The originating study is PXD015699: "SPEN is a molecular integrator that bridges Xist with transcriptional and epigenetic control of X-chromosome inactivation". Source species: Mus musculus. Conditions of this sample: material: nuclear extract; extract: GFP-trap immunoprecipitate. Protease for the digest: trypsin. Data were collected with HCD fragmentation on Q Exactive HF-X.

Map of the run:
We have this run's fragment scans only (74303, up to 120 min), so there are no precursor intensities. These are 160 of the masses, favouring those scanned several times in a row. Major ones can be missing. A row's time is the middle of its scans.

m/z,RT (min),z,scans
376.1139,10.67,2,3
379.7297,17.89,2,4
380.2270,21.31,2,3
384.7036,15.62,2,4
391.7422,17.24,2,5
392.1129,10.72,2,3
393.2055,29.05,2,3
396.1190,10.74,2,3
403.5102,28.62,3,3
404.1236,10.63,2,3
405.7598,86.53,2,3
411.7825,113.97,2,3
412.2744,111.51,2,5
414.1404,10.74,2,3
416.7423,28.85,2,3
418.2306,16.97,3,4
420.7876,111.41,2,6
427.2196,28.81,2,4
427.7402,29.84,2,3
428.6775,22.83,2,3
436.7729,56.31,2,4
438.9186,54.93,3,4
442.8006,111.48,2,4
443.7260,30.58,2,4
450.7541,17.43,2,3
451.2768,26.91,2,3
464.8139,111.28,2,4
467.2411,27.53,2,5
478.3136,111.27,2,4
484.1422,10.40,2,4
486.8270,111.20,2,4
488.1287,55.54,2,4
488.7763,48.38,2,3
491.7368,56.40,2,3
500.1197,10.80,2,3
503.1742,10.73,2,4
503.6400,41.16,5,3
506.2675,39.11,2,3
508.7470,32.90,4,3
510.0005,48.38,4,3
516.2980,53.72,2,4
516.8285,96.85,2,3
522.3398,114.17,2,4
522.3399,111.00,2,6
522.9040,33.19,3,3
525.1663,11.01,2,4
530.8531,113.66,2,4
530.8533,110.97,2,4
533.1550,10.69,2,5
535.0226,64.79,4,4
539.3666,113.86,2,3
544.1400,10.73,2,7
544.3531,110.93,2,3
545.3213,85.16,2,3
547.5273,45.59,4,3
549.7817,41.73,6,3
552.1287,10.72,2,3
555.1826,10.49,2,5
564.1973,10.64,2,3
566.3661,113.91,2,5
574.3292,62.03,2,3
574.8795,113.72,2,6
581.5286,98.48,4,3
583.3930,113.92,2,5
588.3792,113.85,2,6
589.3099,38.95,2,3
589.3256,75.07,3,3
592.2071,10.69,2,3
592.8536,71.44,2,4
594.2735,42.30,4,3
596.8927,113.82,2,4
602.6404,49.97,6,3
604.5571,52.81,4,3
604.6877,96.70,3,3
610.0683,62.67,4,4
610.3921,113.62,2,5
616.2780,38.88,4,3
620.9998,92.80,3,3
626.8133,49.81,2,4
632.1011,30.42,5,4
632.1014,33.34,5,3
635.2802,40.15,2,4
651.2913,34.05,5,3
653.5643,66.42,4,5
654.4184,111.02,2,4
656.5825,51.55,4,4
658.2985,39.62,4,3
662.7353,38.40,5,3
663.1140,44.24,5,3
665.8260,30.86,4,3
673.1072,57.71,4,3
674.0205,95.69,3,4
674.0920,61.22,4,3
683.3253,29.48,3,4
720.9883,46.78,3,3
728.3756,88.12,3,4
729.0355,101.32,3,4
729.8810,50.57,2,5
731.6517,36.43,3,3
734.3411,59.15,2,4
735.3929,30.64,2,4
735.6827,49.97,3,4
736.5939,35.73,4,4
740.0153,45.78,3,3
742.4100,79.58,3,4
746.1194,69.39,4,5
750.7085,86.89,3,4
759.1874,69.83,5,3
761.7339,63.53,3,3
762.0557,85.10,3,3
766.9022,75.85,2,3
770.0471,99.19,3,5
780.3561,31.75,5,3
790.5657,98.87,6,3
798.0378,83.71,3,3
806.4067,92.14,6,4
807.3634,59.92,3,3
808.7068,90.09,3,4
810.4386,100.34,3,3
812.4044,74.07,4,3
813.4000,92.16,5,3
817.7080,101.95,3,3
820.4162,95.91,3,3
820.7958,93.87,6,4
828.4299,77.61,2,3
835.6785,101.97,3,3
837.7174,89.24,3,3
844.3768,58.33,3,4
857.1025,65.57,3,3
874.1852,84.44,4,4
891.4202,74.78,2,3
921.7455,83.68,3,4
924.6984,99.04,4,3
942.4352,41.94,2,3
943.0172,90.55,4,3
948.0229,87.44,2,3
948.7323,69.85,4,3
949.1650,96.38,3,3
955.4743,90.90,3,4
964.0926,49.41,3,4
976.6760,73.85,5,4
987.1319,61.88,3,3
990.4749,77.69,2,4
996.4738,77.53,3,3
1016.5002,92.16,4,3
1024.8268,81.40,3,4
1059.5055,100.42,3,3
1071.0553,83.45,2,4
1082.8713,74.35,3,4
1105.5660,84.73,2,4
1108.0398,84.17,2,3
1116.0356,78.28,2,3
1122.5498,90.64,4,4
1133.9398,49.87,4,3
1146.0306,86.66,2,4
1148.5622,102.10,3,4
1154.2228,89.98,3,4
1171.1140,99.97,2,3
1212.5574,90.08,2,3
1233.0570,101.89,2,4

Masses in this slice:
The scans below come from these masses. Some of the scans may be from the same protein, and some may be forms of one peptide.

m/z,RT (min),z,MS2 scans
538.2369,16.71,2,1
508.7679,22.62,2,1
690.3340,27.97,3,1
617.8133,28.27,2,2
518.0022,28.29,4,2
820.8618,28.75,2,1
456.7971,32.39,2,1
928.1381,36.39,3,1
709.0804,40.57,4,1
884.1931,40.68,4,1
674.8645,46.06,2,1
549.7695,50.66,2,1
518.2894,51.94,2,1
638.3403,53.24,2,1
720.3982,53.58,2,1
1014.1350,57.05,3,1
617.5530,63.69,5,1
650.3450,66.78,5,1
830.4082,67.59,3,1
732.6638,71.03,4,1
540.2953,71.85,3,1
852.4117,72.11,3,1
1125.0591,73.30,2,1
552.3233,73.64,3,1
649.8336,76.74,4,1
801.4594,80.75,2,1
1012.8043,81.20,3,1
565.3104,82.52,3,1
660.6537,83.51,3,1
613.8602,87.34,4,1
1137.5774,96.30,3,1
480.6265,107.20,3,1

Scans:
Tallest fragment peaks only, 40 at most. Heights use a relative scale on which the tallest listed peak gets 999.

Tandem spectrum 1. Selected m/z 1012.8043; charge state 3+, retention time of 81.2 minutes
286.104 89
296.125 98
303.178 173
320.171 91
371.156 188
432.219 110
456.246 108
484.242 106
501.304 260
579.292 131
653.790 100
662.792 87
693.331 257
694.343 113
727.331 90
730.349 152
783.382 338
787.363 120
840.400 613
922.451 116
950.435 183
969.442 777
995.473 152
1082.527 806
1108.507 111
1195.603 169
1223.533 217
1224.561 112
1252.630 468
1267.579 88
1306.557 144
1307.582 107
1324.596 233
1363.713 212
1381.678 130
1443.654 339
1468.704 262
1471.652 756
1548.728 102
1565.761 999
Identified fragments:
303.178 → y2 +QR
432.219 → y3 +E
579.292 → y4 +F
693.331 → y5 +N
840.400 → y6 +F
969.442 → y7 +E
1082.527 → y8 +L
1195.603 → y9 +L
1252.630 → y10 +G
1381.678 → y11 +E
1468.704 → y12 +S
1565.761 → y13 +P
783.382 → y13^2
320.171 → b2 +YR
730.349 → b6
950.435 → b8 +GY
1108.507 → b10 +AS
1223.533 → b11 +D
662.792 → b12^2 +T
1471.652 → b13 +F
1548.728 → y13-NH3
1306.557 → b12-H2O
653.790 → b12-H2O^2
1443.654 → a13
371.156 → internal-PSEG
484.242 → internal-PSEGL
Suggested sequence: YRSPPEGYASDTFPSEGLLEFNFEQR - 99%
From: Zinc finger protein 106 (Znf106, O88466)

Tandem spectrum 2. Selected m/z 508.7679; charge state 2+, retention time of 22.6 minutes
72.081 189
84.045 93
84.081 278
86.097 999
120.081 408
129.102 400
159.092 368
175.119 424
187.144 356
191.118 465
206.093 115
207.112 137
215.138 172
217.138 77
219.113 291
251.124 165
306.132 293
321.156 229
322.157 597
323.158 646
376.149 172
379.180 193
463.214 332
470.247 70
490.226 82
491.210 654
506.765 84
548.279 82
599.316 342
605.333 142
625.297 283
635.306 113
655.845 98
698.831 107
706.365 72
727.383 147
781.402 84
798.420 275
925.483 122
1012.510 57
Identified fragments:
175.119 → y1 +R
599.316 → y5
727.383 → y6 +Q
798.420 → y7 +A
219.113 → b2 +AF
781.402 → y7-NH3
191.118 → a2
84.045 → immonium Q-NH3
86.097 → immonium L/I
120.081 → immonium F
Suggested sequence: AFAQSSHLR - 98%
From: Predicted gene 14391 (Gm6710, A2ART0)

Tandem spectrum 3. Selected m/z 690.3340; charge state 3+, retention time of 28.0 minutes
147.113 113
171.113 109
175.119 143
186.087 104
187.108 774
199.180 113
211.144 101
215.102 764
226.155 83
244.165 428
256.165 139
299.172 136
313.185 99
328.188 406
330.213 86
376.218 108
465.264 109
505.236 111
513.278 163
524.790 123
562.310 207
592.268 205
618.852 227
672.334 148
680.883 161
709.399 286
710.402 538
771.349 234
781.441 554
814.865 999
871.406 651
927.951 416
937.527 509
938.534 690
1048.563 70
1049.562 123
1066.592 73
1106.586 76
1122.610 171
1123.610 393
Identified fragments:
147.113 → y1 +K
244.165 → y2 +P
187.108 → y3^2 +E
672.334 → y6 +GNQ
771.349 → y14^2
814.865 → y15^2 +S
871.406 → y16^2 +L
927.951 → y17^2 +L
215.102 → b2 +DV
328.188 → b3 +L
226.155 → y2-H2O
Suggested sequence: DVLLSSGSRTDEHGNQEPK - 90%
From: Zinc finger protein 281 (Znf281, Q99LI5)

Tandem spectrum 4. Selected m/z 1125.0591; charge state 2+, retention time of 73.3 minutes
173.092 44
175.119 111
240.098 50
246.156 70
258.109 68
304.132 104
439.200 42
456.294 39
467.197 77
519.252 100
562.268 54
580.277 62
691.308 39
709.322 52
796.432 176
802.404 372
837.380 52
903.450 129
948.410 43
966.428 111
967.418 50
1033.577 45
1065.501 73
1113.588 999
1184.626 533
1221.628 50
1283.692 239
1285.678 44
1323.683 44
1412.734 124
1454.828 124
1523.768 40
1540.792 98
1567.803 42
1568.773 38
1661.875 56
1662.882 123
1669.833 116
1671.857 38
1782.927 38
Identified fragments:
175.119 → y1 +R
519.252 → y5
802.404 → y8 +PSV
903.450 → y9 +T
1113.588 → y11 +PL
1184.626 → y12 +A
1283.692 → y13 +V
1412.734 → y14 +E
1540.792 → y15 +Q
1669.833 → y16 +E
1782.927 → y17 +L
173.092 → b2 +TA
304.132 → b3 +M
467.197 → b4 +Y
580.277 → b5 +L
709.322 → b6 +E
837.380 → b7 +Q
966.428 → b8 +E
1065.501 → b9 +V
1523.768 → y15-NH3
562.268 → b5-H2O
691.308 → b6-H2O
948.410 → b8-H2O
439.200 → a4
240.098 → internal-EQ-H2O
258.109 → internal-EQ
Suggested sequence: TAMYLEQEVAPLTPSVGTGER - 99%
From: Zinc finger protein 106 (Znf106, O88466)

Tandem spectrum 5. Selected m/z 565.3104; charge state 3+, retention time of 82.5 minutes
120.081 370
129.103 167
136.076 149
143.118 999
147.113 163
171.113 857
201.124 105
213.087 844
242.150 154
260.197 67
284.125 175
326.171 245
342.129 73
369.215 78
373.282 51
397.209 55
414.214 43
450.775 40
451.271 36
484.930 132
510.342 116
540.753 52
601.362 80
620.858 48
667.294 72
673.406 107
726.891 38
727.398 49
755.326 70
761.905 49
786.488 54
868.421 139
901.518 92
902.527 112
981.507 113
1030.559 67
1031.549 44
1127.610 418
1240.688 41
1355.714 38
Identified fragments:
147.113 → y1 +K
260.197 → y2 +I
373.282 → y3 +L
510.342 → y4 +H
673.406 → y5 +Y
786.488 → y6 +L
901.518 → y7 +D
1030.559 → y8 +E
1127.610 → y9 +P
1240.688 → y10 +L
620.858 → y10^2
1355.714 → y11 +D
726.891 → y12^2 +P
484.930 → y12^3
171.113 → b2 +GL
242.150 → b3 +A
129.103 → y1-H2O
143.118 → a2
213.087 → internal-PD
284.125 → internal-APD
326.171 → internal-PDL
342.129 → internal-PED
397.209 → internal-LAPD
414.214 → internal-LYH
667.294 → internal-PDLPED
136.076 → immonium Y
727.398 → y12^2 13C
Suggested sequence: GLAPDLPEDLYHLIK - 99%
From: Small ribosomal subunit protein uS15 (Rps13, P62301)

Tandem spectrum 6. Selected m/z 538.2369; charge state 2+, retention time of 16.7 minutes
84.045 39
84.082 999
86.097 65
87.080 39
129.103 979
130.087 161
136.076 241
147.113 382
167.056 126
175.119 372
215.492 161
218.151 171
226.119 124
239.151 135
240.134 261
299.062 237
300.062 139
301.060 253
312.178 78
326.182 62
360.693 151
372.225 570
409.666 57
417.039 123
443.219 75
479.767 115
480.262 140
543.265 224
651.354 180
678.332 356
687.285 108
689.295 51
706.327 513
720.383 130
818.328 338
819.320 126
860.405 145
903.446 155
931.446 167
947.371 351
Identified fragments:
175.119 → y1 +R
443.219 → y3 +HM
687.285 → y5 +DE
818.328 → y6 +M
409.666 → y6^2
947.371 → y7 +E
240.134 → b2-H2O
84.045 → immonium E-H2O
84.082 → immonium K-NH3
Suggested sequence: KEMDEHMR - 99%
From: Zinc finger protein 106 (Znf106, O88466)

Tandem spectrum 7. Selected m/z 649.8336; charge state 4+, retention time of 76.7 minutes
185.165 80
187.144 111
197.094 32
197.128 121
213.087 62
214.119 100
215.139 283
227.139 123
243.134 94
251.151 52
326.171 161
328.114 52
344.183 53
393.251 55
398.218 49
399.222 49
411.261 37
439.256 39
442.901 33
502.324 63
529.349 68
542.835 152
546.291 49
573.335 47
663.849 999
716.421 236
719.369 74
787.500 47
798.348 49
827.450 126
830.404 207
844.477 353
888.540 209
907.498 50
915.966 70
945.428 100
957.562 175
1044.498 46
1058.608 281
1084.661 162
Identified fragments:
529.349 → y4
663.849 → y10^2
442.901 → y10^3
915.966 → y14^2
719.369 → y17^3 +PDI
227.139 → b2 +[+42.0106]-AL
326.171 → internal-PDI
328.114 → internal-DPD
798.348 → internal-PREHYD
Suggested sequence: [+42.0106]-ALVDPDIFNKDPREHYDLLQR - 90%
From: Mitogen-activated protein kinase kinase kinase kinase 1 (Map4k1, P70218)

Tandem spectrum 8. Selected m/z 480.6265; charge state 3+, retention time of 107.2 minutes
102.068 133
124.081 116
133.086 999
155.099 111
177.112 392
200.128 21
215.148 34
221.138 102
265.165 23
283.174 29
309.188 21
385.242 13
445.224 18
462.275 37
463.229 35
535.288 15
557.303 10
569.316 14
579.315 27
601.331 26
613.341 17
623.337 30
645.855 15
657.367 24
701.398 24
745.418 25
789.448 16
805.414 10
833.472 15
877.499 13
Identified fragments: nothing assigned
Suggested sequence: none found

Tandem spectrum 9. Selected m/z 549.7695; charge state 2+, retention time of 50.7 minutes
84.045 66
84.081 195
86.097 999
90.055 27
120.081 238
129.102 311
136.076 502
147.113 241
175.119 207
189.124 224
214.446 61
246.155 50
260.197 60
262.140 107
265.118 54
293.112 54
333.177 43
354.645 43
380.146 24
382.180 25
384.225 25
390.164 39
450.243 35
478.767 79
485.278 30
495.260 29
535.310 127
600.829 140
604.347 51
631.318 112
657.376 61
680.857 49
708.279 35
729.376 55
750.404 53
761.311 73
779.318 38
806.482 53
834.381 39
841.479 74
Identified fragments:
90.055 → y1 +A
189.124 → y2 +V
293.112 → b2 +YE
380.146 → b3 +S
708.279 → b7-H2O
779.318 → b8-H2O
265.118 → a2
84.045 → immonium E-H2O
86.097 → immonium L/I
136.076 → immonium Y
Suggested sequence: YESSTASALVA - 55%
From: Small ribosomal subunit protein uS15 (Rps13, P62301), if the peptide is right

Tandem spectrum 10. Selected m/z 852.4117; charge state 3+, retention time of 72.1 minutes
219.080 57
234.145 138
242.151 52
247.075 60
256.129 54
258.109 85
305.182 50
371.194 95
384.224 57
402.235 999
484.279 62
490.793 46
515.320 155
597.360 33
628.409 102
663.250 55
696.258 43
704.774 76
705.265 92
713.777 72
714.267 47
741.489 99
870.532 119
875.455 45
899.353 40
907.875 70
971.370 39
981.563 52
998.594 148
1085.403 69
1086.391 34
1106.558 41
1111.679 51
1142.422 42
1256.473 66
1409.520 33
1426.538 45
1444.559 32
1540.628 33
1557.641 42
Identified fragments:
234.145 → y2 +SK
305.182 → y3 +A
402.235 → y4 +P
515.320 → y5 +I
628.409 → y6 +L
741.489 → y7 +L
870.532 → y8 +E
998.594 → y9 +Q
1111.679 → y10 +I
1085.403 → b10
1256.473 → b12 +GN
1444.559 → b14 +ST
1557.641 → b15 +I
907.875 → b17^2 +QE
384.224 → y4-H2O
981.563 → y9-NH3
490.793 → y9-H2O^2
663.250 → b13-H2O^2
1426.538 → b14-H2O
713.777 → b14-H2O^2
714.267 → b14-NH3^2
1540.628 → b15-NH3
219.080 → internal-DM-CO
242.151 → internal-IQ
247.075 → internal-DM
256.129 → internal-PAS
258.109 → internal-QE
371.194 → internal-IQE
484.279 → internal-IQEL
Suggested sequence: NGPGFHNDMDGNSTIQELLIPASK - 99%
From: Far upstream element (FUSE) binding protein 3 (Fubp3, Q3TIX6)

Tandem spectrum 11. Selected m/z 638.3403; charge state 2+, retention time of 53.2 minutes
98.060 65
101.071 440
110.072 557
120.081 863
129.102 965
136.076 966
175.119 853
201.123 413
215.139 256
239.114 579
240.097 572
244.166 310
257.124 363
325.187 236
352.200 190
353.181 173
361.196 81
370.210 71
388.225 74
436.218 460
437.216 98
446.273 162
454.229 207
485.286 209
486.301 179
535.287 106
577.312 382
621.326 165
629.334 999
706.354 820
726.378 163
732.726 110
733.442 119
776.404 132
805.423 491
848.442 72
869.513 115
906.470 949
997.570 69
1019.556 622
Identified fragments:
175.119 → y1 +R
446.273 → y4 +SAL
577.312 → y5 +M
706.354 → y6 +E
805.423 → y7 +V
906.470 → y8 +T
1019.556 → y9 +I
257.124 → b2 +QQ
370.210 → b3 +I
239.114 → b2-H2O
240.097 → b2-NH3
352.200 → b3-H2O
353.181 → b3-NH3
454.229 → b4-NH3
101.071 → a1
629.334 → p-H2O^2
201.123 → internal-TV
215.139 → internal-IT
Suggested sequence: QQITVEMSALR - 99%
From: Zinc finger protein 106 (Znf106, O88466)

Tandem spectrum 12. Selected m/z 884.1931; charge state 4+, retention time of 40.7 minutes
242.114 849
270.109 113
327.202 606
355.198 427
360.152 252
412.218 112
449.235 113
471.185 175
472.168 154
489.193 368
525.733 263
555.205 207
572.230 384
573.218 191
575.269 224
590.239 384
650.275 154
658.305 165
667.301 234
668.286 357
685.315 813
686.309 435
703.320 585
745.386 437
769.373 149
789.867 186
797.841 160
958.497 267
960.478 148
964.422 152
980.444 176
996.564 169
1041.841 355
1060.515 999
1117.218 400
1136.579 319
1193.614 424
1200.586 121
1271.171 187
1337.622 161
Identified fragments:
449.235 → y3 +HHR
745.386 → y6 +PAQ
1200.586 → y10
958.497 → y16^2
1136.579 → y19^2 +QDL
1271.171 → y22^2 +GVI
960.478 → y26^3
1060.515 → y30^3
1117.218 → y32^3 +GL
242.114 → b3 +SPG
355.198 → b4 +L
412.218 → b5 +G
525.733 → b13^2
575.269 → b14^2 +V
327.202 → a4
Suggested sequence: SPGLGGGEGGSHGVIQDLSLLHQHAQQQPAQHHR - 90%
From: Zinc finger protein 281 (Znf281, Q99LI5)

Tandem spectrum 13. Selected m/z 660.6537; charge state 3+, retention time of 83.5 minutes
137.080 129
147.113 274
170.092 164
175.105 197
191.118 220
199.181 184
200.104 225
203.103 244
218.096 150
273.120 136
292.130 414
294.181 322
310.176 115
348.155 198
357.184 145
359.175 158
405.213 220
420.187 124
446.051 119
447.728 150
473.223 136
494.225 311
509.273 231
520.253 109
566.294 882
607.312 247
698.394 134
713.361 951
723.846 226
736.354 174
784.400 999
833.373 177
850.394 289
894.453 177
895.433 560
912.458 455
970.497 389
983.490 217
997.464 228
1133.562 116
Identified fragments:
147.113 → y1 +K
294.181 → y2 +F
509.273 → y4 +SQ
566.294 → y5 +G
713.361 → y6 +F
357.184 → y6^2
784.400 → y7 +A
912.458 → y8 +Q
983.490 → y9 +A
203.103 → b2 +TT
494.225 → b4 +YQ
607.312 → b5 +I
736.354 → b6 +E
850.394 → b7 +N
997.464 → b8 +F
405.213 → y3-NH3
894.453 → y8-H2O
895.433 → y8-NH3
447.728 → y8-H2O^2
348.155 → b3-H2O
833.373 → b7-NH3
175.105 → a2
200.104 → internal-AQ
273.120 → internal-GSQ
292.130 → internal-YQ
420.187 → internal-FGSQ
Suggested sequence: TTYQIENFAQAFGSQFK - 99%
From: Zinc finger protein 281 (Znf281, Q99LI5)

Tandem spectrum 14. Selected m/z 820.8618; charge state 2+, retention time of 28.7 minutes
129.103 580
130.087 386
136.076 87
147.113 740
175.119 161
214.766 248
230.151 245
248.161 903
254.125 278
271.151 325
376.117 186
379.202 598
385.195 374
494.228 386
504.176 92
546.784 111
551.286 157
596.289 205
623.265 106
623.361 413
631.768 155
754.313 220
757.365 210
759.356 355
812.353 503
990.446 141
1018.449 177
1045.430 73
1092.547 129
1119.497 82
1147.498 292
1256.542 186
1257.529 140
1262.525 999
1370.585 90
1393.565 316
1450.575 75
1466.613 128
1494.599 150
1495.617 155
Identified fragments:
147.113 → y1 +K
248.161 → y2 +T
379.202 → y3 +M
494.228 → y4 +D
623.265 → y5 +E
754.313 → y6 +M
1045.430 → y8 +YQ
1256.542 → y10 +PN
1370.585 → y11 +N
271.151 → b2 +NR
385.195 → b3 +N
596.289 → b5 +PN
759.356 → b6 +Y
1018.449 → b8 +QM
1147.498 → b9 +E
1262.525 → b10 +D
631.768 → b10^2
1393.565 → b11 +M
1494.599 → b12 +T
129.103 → y1-H2O
130.087 → y1-NH3
230.151 → y2-H2O
254.125 → b2-NH3
1119.497 → a9
1466.613 → a12
812.353 → p-NH3^2
376.117 → internal-MED
504.176 → internal-QMED
136.076 → immonium Y
Suggested sequence: NRNPNYQMEDMTK - 99%
From: Zinc finger protein 106 (Znf106, O88466)

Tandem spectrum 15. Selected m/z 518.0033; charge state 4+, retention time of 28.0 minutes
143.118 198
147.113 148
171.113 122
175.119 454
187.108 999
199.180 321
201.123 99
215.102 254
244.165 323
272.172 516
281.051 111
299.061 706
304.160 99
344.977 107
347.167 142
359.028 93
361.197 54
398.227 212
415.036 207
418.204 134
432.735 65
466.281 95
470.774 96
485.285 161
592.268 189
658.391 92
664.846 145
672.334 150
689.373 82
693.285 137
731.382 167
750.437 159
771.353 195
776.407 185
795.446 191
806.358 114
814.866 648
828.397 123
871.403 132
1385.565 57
Same neutral mass as scan 3, in a different charge state and at about the same time. Shared peaks include scan 3's b2, y1, y2, y3^2, y6, y14^2, y15^2 and y16^2.
Identified fragments:
147.113 → y1 +K
244.165 → y2 +P
187.108 → y3^2 +E
672.334 → y6 +GNQ
771.353 → y14^2
814.866 → y15^2 +S
871.403 → y16^2 +L
215.102 → b2 +DV
806.358 → y15-NH3^2
Suggested sequence: DVLLSSGSRTDEHGNQEPK - 90%
From: Zinc finger protein 281 (Znf281, Q99LI5)

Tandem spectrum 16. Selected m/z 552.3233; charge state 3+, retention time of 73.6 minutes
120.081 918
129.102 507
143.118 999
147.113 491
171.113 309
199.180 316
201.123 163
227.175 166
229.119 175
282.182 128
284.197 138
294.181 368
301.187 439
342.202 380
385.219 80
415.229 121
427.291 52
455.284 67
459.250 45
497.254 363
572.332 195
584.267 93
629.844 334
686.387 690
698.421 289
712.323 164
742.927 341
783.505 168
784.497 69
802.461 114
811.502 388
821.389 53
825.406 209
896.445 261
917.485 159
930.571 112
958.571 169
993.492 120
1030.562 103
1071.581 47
Identified fragments:
147.113 → y1 +K
301.187 → y3 +PG
415.229 → y4 +N
802.461 → y7 +KMK
917.485 → y8 +D
459.250 → y8^2
1030.562 → y9 +L
572.332 → y10^2 +L
629.844 → y11^2 +D
686.387 → y12^2 +L
742.927 → y13^2 +I
171.113 → b2 +GL
284.197 → b3 +I
129.102 → y1-H2O
143.118 → a2
199.180 → internal-LI-CO
201.123 → internal-LD-CO
227.175 → internal-LI
229.119 → internal-LD
342.202 → internal-ILD
455.284 → internal-LILD
Suggested sequence: GLILDLLDKMKNPGK - 99%
From: Mitogen-activated protein kinase kinase kinase kinase 1 (Map4k1, P70218)

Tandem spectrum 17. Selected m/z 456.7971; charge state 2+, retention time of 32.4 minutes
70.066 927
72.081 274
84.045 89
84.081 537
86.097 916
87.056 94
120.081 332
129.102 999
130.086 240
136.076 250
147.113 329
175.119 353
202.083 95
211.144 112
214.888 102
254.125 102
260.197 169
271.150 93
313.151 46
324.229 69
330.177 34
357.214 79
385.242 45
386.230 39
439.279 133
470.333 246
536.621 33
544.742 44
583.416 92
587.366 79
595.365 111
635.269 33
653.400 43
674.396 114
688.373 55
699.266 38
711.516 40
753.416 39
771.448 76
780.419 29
Identified fragments:
147.113 → y1 +K
260.197 → y2 +L
470.333 → y4 +PL
583.416 → y5 +I
711.516 → y6 +K
202.083 → b2 +SN
330.177 → b3 +K
653.400 → b6 +IPL
129.102 → y1-H2O
130.086 → y1-NH3
313.151 → b3-NH3
211.144 → internal-IP
324.229 → internal-IPL
70.066 → immonium P
84.081 → immonium K-NH3
86.097 → immonium L/I
87.056 → immonium N
Suggested sequence: SNKIPLLK - 99%
From: Zinc finger protein 106 (Znf106, O88466)

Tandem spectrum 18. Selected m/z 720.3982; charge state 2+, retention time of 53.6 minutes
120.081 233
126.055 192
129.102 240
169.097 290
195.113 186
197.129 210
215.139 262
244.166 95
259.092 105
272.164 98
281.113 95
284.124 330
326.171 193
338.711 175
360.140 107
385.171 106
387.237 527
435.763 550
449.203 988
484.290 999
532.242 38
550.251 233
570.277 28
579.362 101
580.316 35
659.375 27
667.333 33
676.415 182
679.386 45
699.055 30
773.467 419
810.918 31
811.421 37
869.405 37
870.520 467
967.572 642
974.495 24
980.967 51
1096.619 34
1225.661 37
Identified fragments:
579.362 → y5
676.415 → y6 +P
338.711 → y6^2
773.467 → y7 +P
387.237 → y7^2
870.520 → y8 +P
435.763 → y8^2
967.572 → y9 +P
484.290 → y9^2
1096.619 → y10 +E
1225.661 → y11 +E
215.139 → b2 +LT
570.277 → b5 +EEP
667.333 → b6 +P
197.129 → b2-H2O
326.171 → b3-H2O
195.113 → internal-PP
259.092 → internal-EE
360.140 → internal-TEE
Suggested sequence: LTEEPPPPPPLPR - 99%
From: F-box/LRR-repeat protein 19 (Fbxl19, Q6PB97)

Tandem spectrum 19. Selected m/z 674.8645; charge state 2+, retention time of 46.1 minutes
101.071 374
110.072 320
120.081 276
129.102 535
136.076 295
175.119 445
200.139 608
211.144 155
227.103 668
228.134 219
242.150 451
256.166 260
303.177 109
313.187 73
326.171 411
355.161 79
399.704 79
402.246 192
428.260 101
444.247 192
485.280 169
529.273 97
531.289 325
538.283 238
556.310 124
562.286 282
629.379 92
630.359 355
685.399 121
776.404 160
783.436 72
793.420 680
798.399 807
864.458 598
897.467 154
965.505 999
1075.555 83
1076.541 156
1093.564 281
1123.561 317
Identified fragments:
175.119 → y1 +R
303.177 → y2 +Q
402.246 → y3 +V
531.289 → y4 +E
630.359 → y5 +V
793.420 → y6 +Y
864.458 → y7 +A
965.505 → y8 +T
1093.564 → y9 +Q
256.166 → b3 +AAL
556.310 → b6 +QTA
1075.555 → y9-H2O
1076.541 → y9-NH3
538.283 → y9-H2O^2
200.139 → internal-VQ-CO
228.134 → internal-VQ
242.150 → internal-LQ
313.187 → internal-ALQ
101.071 → immonium Q
136.076 → immonium Y
Suggested sequence: AALQTAYVEVQR - 99%
From: Zinc finger protein 106 (Znf106, O88466)

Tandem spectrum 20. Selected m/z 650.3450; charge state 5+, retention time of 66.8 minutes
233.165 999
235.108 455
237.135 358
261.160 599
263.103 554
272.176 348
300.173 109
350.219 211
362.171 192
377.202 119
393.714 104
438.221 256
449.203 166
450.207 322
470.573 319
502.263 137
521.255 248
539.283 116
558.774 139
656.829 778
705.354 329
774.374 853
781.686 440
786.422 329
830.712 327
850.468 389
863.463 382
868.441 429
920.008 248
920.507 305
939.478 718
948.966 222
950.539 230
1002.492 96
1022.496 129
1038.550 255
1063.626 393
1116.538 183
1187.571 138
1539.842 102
Identified fragments:
774.374 → y7
502.263 → y9^2 +TK
656.829 → y12^2 +PPD
438.221 → y12^3
705.354 → y13^2 +P
470.573 → y13^3
300.173 → b2 +WI
863.463 → b14^2
920.008 → b15^2 +L
377.202 → b6-H2O^2
272.176 → a2
539.283 → internal-PPDTK
920.507 → b15^2 13C
Suggested sequence: WIEDVKDSQLRELLLPPPDTKPGQTESR - 60%
From: F-box/LRR-repeat protein 19 (Fbxl19, Q6PB97), if the peptide is right

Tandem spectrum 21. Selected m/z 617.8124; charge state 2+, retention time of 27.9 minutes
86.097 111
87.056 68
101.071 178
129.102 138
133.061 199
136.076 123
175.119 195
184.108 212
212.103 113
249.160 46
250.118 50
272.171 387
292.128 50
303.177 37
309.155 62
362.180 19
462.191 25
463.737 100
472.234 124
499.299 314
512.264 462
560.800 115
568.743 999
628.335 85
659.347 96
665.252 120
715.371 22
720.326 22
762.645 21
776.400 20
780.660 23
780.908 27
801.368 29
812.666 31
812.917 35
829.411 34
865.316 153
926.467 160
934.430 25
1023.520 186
Identified fragments:
175.119 → y1 +R
499.299 → y4 +PNL
715.371 → y6 +TD
829.411 → y7 +N
926.467 → y8 +P
463.737 → y8^2
1023.520 → y9 +P
512.264 → y9^2
212.103 → b2 +NP
309.155 → b3 +P
292.128 → b3-NH3
87.056 → a1
184.108 → a2
86.097 → immonium L/I
Suggested sequence: NPPPNTDPNLR - 99%
From: Far upstream element (FUSE) binding protein 3 (Fubp3, Q3TIX6)

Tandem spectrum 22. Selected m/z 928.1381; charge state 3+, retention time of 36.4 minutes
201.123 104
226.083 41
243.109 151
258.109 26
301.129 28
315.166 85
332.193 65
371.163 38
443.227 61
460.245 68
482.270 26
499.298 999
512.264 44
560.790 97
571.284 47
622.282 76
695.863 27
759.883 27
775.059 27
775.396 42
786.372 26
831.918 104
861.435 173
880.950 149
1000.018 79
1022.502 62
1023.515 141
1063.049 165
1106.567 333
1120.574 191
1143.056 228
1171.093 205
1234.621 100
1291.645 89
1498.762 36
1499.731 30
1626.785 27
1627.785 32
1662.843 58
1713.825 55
Against scan 21, this peptide measures about 1547.78 Da heavier. Shared peaks include scan 21's y4, y9 and y9^2.
Identified fragments:
499.298 → y4
1023.515 → y9
512.264 → y9^2
1120.574 → y10 +P
560.790 → y10^2
1234.621 → y11 +N
695.863 → y12^2 +R
880.950 → y15^2 +ELQ
1063.049 → y19^2
1106.567 → y20^2 +S
1291.645 → y23^2 +NQQ
861.435 → y23^3
201.123 → b2 +SI
315.166 → b3 +N
443.227 → b4 +Q
571.284 → b5 +Q
786.372 → b8 +SGA
1022.502 → b10 +HV
1662.843 → b15
831.918 → b15^2
482.270 → y4-NH3
243.109 → internal-NQ
622.282 → internal-PPPNTD
Suggested sequence: SINQQSGAHVELQRNPPPNTDPNLR - 99%
From: Far upstream element (FUSE) binding protein 3 (Fubp3, Q3TIX6)

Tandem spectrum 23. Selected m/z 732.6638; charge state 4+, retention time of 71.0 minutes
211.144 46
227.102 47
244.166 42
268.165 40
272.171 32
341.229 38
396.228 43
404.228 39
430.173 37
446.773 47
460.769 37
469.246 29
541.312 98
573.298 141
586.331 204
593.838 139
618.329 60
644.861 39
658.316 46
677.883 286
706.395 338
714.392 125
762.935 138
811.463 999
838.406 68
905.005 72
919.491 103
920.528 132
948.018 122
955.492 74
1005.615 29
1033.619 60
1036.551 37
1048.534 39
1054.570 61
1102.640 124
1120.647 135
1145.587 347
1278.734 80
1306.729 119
Identified fragments:
593.838 → y10^2
396.228 → y10^3
677.883 → y12^2 +PA
706.395 → y13^2 +G
762.935 → y14^2 +L
811.463 → y15^2 +P
541.312 → y15^3
948.018 → y17^2 +SW
341.229 → b3 +AIR
404.228 → b9^2
920.528 → b10 +L
460.769 → b10^2
1033.619 → b11 +L
1120.647 → b12 +S
1306.729 → b13 +W
1102.640 → b12-H2O
644.861 → b13-H2O^2
1005.615 → a11
1278.734 → a13
211.144 → internal-PL
268.165 → internal-GPL
Suggested sequence: AIRPGTGGPLLSWPLGPAPPPRPPQLER - 90%
From: F-box/LRR-repeat protein 19 (Fbxl19, Q6PB97)

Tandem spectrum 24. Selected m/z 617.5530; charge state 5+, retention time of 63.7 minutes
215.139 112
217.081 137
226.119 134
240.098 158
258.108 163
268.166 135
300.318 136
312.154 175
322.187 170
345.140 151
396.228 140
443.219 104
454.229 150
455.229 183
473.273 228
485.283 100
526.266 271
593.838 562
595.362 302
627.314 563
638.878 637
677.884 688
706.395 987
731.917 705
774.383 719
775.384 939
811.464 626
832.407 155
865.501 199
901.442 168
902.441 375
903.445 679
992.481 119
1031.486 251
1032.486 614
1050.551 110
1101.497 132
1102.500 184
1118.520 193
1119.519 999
Relative to scan 23, this peptide measures about 156.10 Da heavier. The peaks in common include that scan's y10^2, y10^3, y12^2, y13^2 and y15^2.
Identified fragments:
593.838 → y10^2
396.228 → y10^3
677.884 → y12^2 +PA
706.395 → y13^2 +G
811.464 → y15^2 +PL
595.362 → b12^2
638.878 → b13^2 +S
731.917 → b14^2 +W
865.501 → b17^2 +PLG
473.273 → b10-H2O^2
226.119 → internal-GPA
268.166 → internal-GPL
Suggested sequence: RAIRPGTGGPLLSWPLGPAPPPRPPQLER - 60%
From: F-box/LRR-repeat protein 19 (Fbxl19, Q6PB97), if the peptide is right

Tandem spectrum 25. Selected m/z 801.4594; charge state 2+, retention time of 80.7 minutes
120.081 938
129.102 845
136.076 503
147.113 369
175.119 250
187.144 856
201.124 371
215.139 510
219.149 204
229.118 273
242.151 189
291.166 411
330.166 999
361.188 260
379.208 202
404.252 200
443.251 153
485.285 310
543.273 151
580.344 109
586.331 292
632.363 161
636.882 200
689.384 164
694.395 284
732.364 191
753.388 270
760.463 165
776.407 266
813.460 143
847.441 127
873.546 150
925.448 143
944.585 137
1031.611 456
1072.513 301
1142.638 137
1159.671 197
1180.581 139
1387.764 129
Identified fragments:
147.113 → y1 +K
291.166 → y3 +GS
404.252 → y4 +I
632.363 → y6 +EV
760.463 → y7 +K
873.546 → y8 +L
944.585 → y9 +A
1031.611 → y10 +S
1159.671 → y11 +Q
580.344 → y11^2
636.882 → y12^2 +L
1387.764 → y13 +D
694.395 → y13^2
215.139 → b2 +TL
330.166 → b3 +D
443.251 → b4 +L
129.102 → y1-H2O
1142.638 → y11-NH3
187.144 → a2
201.124 → internal-LD-CO
229.118 → internal-LD
242.151 → internal-LQ
Suggested sequence: TLDLQSALKEVIGSK - 99%
From: Zinc finger protein 106 (Znf106, O88466)

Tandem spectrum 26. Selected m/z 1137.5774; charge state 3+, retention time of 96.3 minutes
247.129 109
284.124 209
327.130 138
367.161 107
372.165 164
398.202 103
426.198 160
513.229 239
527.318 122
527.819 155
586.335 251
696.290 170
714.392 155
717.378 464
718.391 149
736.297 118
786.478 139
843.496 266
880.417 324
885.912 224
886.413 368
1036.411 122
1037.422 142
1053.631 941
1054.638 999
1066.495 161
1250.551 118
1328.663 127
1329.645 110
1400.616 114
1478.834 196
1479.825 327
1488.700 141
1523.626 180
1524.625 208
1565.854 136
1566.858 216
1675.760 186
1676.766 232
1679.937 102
Identified fragments:
786.478 → y8
843.496 → y9 +G
1053.631 → y11 +PL
527.318 → y11^2
1478.834 → y15
1565.854 → y16 +S
327.130 → internal-PDN
426.198 → internal-PDNV
527.819 → y11^2 13C
1054.638 → y11 13C
1479.825 → y15 13C
1566.858 → y16 13C
Suggested sequence: YSLNTDSSVSYIDSTVISPDNVPLGPGTAILSK - 60%
From: Cell division cycle protein 27 homolog (Cdc27, A2A6Q5), if the peptide is right

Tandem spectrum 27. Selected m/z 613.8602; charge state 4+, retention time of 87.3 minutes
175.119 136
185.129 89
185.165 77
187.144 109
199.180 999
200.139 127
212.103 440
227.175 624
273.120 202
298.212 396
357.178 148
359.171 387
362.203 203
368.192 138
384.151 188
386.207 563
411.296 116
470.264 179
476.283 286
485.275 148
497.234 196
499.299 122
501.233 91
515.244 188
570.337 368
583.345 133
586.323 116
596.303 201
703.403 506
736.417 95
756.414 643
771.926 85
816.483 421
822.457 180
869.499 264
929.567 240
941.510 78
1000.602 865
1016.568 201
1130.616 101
Identified fragments:
175.119 → y1 +R
476.283 → y4 +TVT
703.403 → y7 +GGL
816.483 → y8 +L
929.567 → y9 +I
736.417 → y13^2
771.926 → y14^2 +A
822.457 → y15^2 +T
227.175 → b2 +II
470.264 → b4 +NE
583.345 → b5 +L
199.180 → a2
357.178 → internal-INE
Suggested sequence: IINELILTAQEREILGGLTVTR - 99%
From: Far upstream element (FUSE) binding protein 3 (Fubp3, Q3TIX6)
Further peaks fit a co-eluting peptide: LIALLEVLSQK/2 at m/z 613.89, with b3 298.212, y3 362.203, b4 411.296, y9 1000.602

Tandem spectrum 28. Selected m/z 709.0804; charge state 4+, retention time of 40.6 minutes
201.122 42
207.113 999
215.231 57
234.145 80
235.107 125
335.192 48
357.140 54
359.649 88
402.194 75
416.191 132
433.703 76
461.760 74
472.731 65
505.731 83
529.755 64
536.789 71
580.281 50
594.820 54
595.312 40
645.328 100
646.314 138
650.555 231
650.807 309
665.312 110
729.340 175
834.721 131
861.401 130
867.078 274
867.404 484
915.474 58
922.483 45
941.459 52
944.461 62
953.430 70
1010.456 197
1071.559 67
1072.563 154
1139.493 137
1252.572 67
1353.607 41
Identified fragments:
234.145 → y2 +SK
335.192 → y3 +T
729.340 → y7
433.703 → y8^2 +H
953.430 → y9 +S
1010.456 → y10 +G
505.731 → y10^2
1139.493 → y11 +E
1252.572 → y12 +L
1353.607 → y13 +T
941.459 → y18^2
834.721 → y24^3
867.078 → y25^3 +P
650.555 → y25^4
235.107 → b2 +SF
867.404 → b25^3
207.113 → a2
357.140 → internal-PSGD
650.807 → y25^4 13C
Suggested sequence: SFPSGDHSHLLNTSTLEGSHGSSYTSK - 90%
From: Zinc finger protein 106 (Znf106, O88466)

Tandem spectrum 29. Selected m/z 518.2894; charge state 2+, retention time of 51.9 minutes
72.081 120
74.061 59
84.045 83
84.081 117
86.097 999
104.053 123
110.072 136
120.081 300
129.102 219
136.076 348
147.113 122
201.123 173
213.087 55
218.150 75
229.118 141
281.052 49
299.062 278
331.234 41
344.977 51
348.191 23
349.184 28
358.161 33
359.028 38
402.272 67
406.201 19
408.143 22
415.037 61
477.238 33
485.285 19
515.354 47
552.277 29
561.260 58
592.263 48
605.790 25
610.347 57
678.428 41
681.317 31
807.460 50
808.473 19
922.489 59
Identified fragments:
147.113 → y1 +K
218.150 → y2 +A
331.234 → y3 +I
402.272 → y4 +A
515.354 → y5 +I
807.460 → y7 +EY
922.489 → y8 +D
229.118 → b2 +LD
358.161 → b3 +E
129.102 → y1-H2O
201.123 → a2
348.191 → internal-YIA
408.143 → internal-DEY
477.238 → internal-EYIA
84.045 → immonium E-H2O
84.081 → immonium K-NH3
86.097 → immonium L/I
136.076 → immonium Y
Suggested sequence: LDEYIAIAK - 99%
From: REST corepressor 1 (Rcor1, Q8CFE3) (or a close relative)

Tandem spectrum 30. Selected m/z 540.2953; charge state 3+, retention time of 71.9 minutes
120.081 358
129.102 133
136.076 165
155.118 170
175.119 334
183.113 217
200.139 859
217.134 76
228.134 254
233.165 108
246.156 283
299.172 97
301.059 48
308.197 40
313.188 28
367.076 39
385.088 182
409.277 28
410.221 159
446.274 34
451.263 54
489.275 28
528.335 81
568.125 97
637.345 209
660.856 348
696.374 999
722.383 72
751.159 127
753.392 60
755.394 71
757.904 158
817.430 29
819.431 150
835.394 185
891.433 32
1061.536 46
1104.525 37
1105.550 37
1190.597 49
Identified fragments:
175.119 → y1 +R
451.263 → y3 +YI
637.345 → y4 +W
660.856 → y10^2
696.374 → y11^2 +A
228.134 → b2 +NL
299.172 → b3 +A
1190.597 → y9-NH3
200.139 → a2
136.076 → immonium Y
Suggested sequence: NLALEGLRDWYIR - 85%
From: Coiled-coil domain-containing protein 120 (Ccdc120, A2AEV7)

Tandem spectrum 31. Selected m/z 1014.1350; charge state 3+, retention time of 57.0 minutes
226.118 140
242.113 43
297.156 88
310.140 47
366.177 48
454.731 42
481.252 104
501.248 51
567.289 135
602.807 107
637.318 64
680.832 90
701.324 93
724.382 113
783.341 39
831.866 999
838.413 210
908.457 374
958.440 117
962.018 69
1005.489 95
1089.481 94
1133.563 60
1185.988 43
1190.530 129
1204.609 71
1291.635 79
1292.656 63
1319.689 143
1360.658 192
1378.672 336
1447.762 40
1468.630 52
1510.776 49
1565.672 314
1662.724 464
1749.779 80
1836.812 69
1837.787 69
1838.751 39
Identified fragments:
501.248 → y3 +YYR
701.324 → y5 +AE
958.440 → y7 +AW
1089.481 → y8 +M
1190.530 → y9 +T
1468.630 → y11 +DY
1565.672 → y12 +P
783.341 → y12^2
1662.724 → y13 +P
831.866 → y13^2
481.252 → b4
908.457 → b9
454.731 → b9^2
1133.563 → b11 +PQ
567.289 → b11^2
1204.609 → b12 +A
602.807 → b12^2
1291.635 → b13 +S
1378.672 → b14 +S
637.318 → b13-H2O^2
1360.658 → b14-H2O
680.832 → b14-H2O^2
226.118 → internal-PQ
297.156 → internal-APQ
310.140 → internal-PPD
Suggested sequence: KQSHPTSAAPQASSPPDYTMAWAEYYR - 99%
From: Far upstream element (FUSE) binding protein 3 (Fubp3, Q3TIX6)

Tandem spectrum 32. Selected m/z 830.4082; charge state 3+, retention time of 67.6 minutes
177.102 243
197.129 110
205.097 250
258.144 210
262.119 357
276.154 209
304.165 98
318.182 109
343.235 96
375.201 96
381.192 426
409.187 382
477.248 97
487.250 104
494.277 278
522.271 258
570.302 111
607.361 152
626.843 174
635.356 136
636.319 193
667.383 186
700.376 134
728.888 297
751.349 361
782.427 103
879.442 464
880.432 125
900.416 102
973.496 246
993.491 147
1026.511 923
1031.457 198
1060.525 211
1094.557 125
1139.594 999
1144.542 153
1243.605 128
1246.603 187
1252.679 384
Identified fragments:
973.496 → y9
487.250 → y9^2
1060.525 → y10 +S
1246.603 → y11 +W
900.416 → b8
1031.457 → b9 +M
1144.542 → b10 +L
1243.605 → b11 +V
Suggested sequence: SQERDNLGMLVWSPNQSLSEAK - 85%
From: REST corepressor 1 (Rcor1, Q8CFE3)
Further peaks fit a co-eluting peptide: GFGFILFKDSSSVEK/2 at m/z 830.93, with b2 205.097, b3 262.119, y2 276.154, b4 409.187, b5 522.271, b6 635.356, y6 636.319, y7 751.349, b7 782.427, y8 879.442, y9 1026.511, y10 1139.594, y11 1252.679

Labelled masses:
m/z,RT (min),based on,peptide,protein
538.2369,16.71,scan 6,KEMDEHMR,Znf106
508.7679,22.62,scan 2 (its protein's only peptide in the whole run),AFAQSSHLR,Predicted gene 14391 (A2ART0) (rests on one peptide)
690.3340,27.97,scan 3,DVLLSSGSRTDEHGNQEPK,Znf281
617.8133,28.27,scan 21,NPPPNTDPNLR,Fubp3
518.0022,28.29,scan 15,DVLLSSGSRTDEHGNQEPK,Znf281
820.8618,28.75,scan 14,NRNPNYQMEDMTK,Znf106
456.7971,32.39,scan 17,SNKIPLLK,Znf106
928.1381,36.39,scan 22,SINQQSGAHVELQRNPPPNTDPNLR,Fubp3
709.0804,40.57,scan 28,SFPSGDHSHLLNTSTLEGSHGSSYTSK,Znf106
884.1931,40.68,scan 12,SPGLGGGEGGSHGVIQDLSLLHQHAQQQPAQHHR,Znf281
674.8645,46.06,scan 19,AALQTAYVEVQR,Znf106
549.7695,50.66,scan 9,YESSTASALVA (uncertain),"Rps13, if the peptide is right"
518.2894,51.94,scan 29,LDEYIAIAK,Rcor1 (or a close relative)
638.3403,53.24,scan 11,QQITVEMSALR,Znf106
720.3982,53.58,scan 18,LTEEPPPPPPLPR,Fbxl19
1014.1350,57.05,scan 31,KQSHPTSAAPQASSPPDYTMAWAEYYR,Fubp3
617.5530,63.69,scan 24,RAIRPGTGGPLLSWPLGPAPPPRPPQLER (uncertain),"Fbxl19, if the peptide is right"
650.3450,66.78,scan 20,WIEDVKDSQLRELLLPPPDTKPGQTESR (uncertain),"Fbxl19, if the peptide is right"
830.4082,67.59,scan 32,SQERDNLGMLVWSPNQSLSEAK,Rcor1
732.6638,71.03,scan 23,AIRPGTGGPLLSWPLGPAPPPRPPQLER,Fbxl19
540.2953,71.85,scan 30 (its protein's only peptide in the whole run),NLALEGLRDWYIR,Ccdc120 (rests on one peptide)
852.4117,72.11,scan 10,NGPGFHNDMDGNSTIQELLIPASK,Fubp3
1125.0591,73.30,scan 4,TAMYLEQEVAPLTPSVGTGER,Znf106
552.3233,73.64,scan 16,GLILDLLDKMKNPGK,Map4k1
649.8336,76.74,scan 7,[+42.0106]-ALVDPDIFNKDPREHYDLLQR,Map4k1
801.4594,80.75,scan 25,TLDLQSALKEVIGSK,Znf106
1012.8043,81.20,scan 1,YRSPPEGYASDTFPSEGLLEFNFEQR,Znf106
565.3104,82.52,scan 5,GLAPDLPEDLYHLIK,Rps13
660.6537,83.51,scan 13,TTYQIENFAQAFGSQFK,Znf281
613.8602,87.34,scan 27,IINELILTAQEREILGGLTVTR,Fubp3
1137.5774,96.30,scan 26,YSLNTDSSVSYIDSTVISPDNVPLGPGTAILSK (uncertain),"Cdc27, if the peptide is right"
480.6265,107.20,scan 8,unknown,-

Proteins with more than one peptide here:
- Scans 1, 4, 6, 11, 14, 17, 19, 25 and 28: 9 peptides of Zinc finger protein 106 (Znf106, O88466). These scans cover residues 18-25, 271-283, 313-338, 376-390, 462-469, 498-524, 922-942, 1094-1105 and 1111-1121 of its 1888 residues.
- Scans 3, 12, 13 and 15: 3 peptides of Zinc finger protein 281 (Znf281, Q99LI5). These scans cover residues 159-211 and 822-838 of its 893 residues.
- Scans 7 and 16: 2 peptides of Mitogen-activated protein kinase kinase kinase kinase 1 (Map4k1, P70218). These scans cover residues 2-22 and 282-296 of its 827 residues.
- Scans 10, 21, 22, 27 and 31: 5 peptides of Far upstream element (FUSE) binding protein 3 (Fubp3, Q3TIX6). These scans cover residues 150-173, 316-337, 379-403 and 523-549 of its 575 residues.
- Scans 18 and 23: 2 peptides of F-box/LRR-repeat protein 19 (Fbxl19, Q6PB97). These scans cover residues 162-174 and 352-379 of its 674 residues. Scans 20 and 24 may belong here too.
- Scans 29 and 32: 2 peptides of REST corepressor 1 (Rcor1, Q8CFE3). These scans cover residues 121-151 of its 480 residues. 1 of the peptides could also come from a close relative.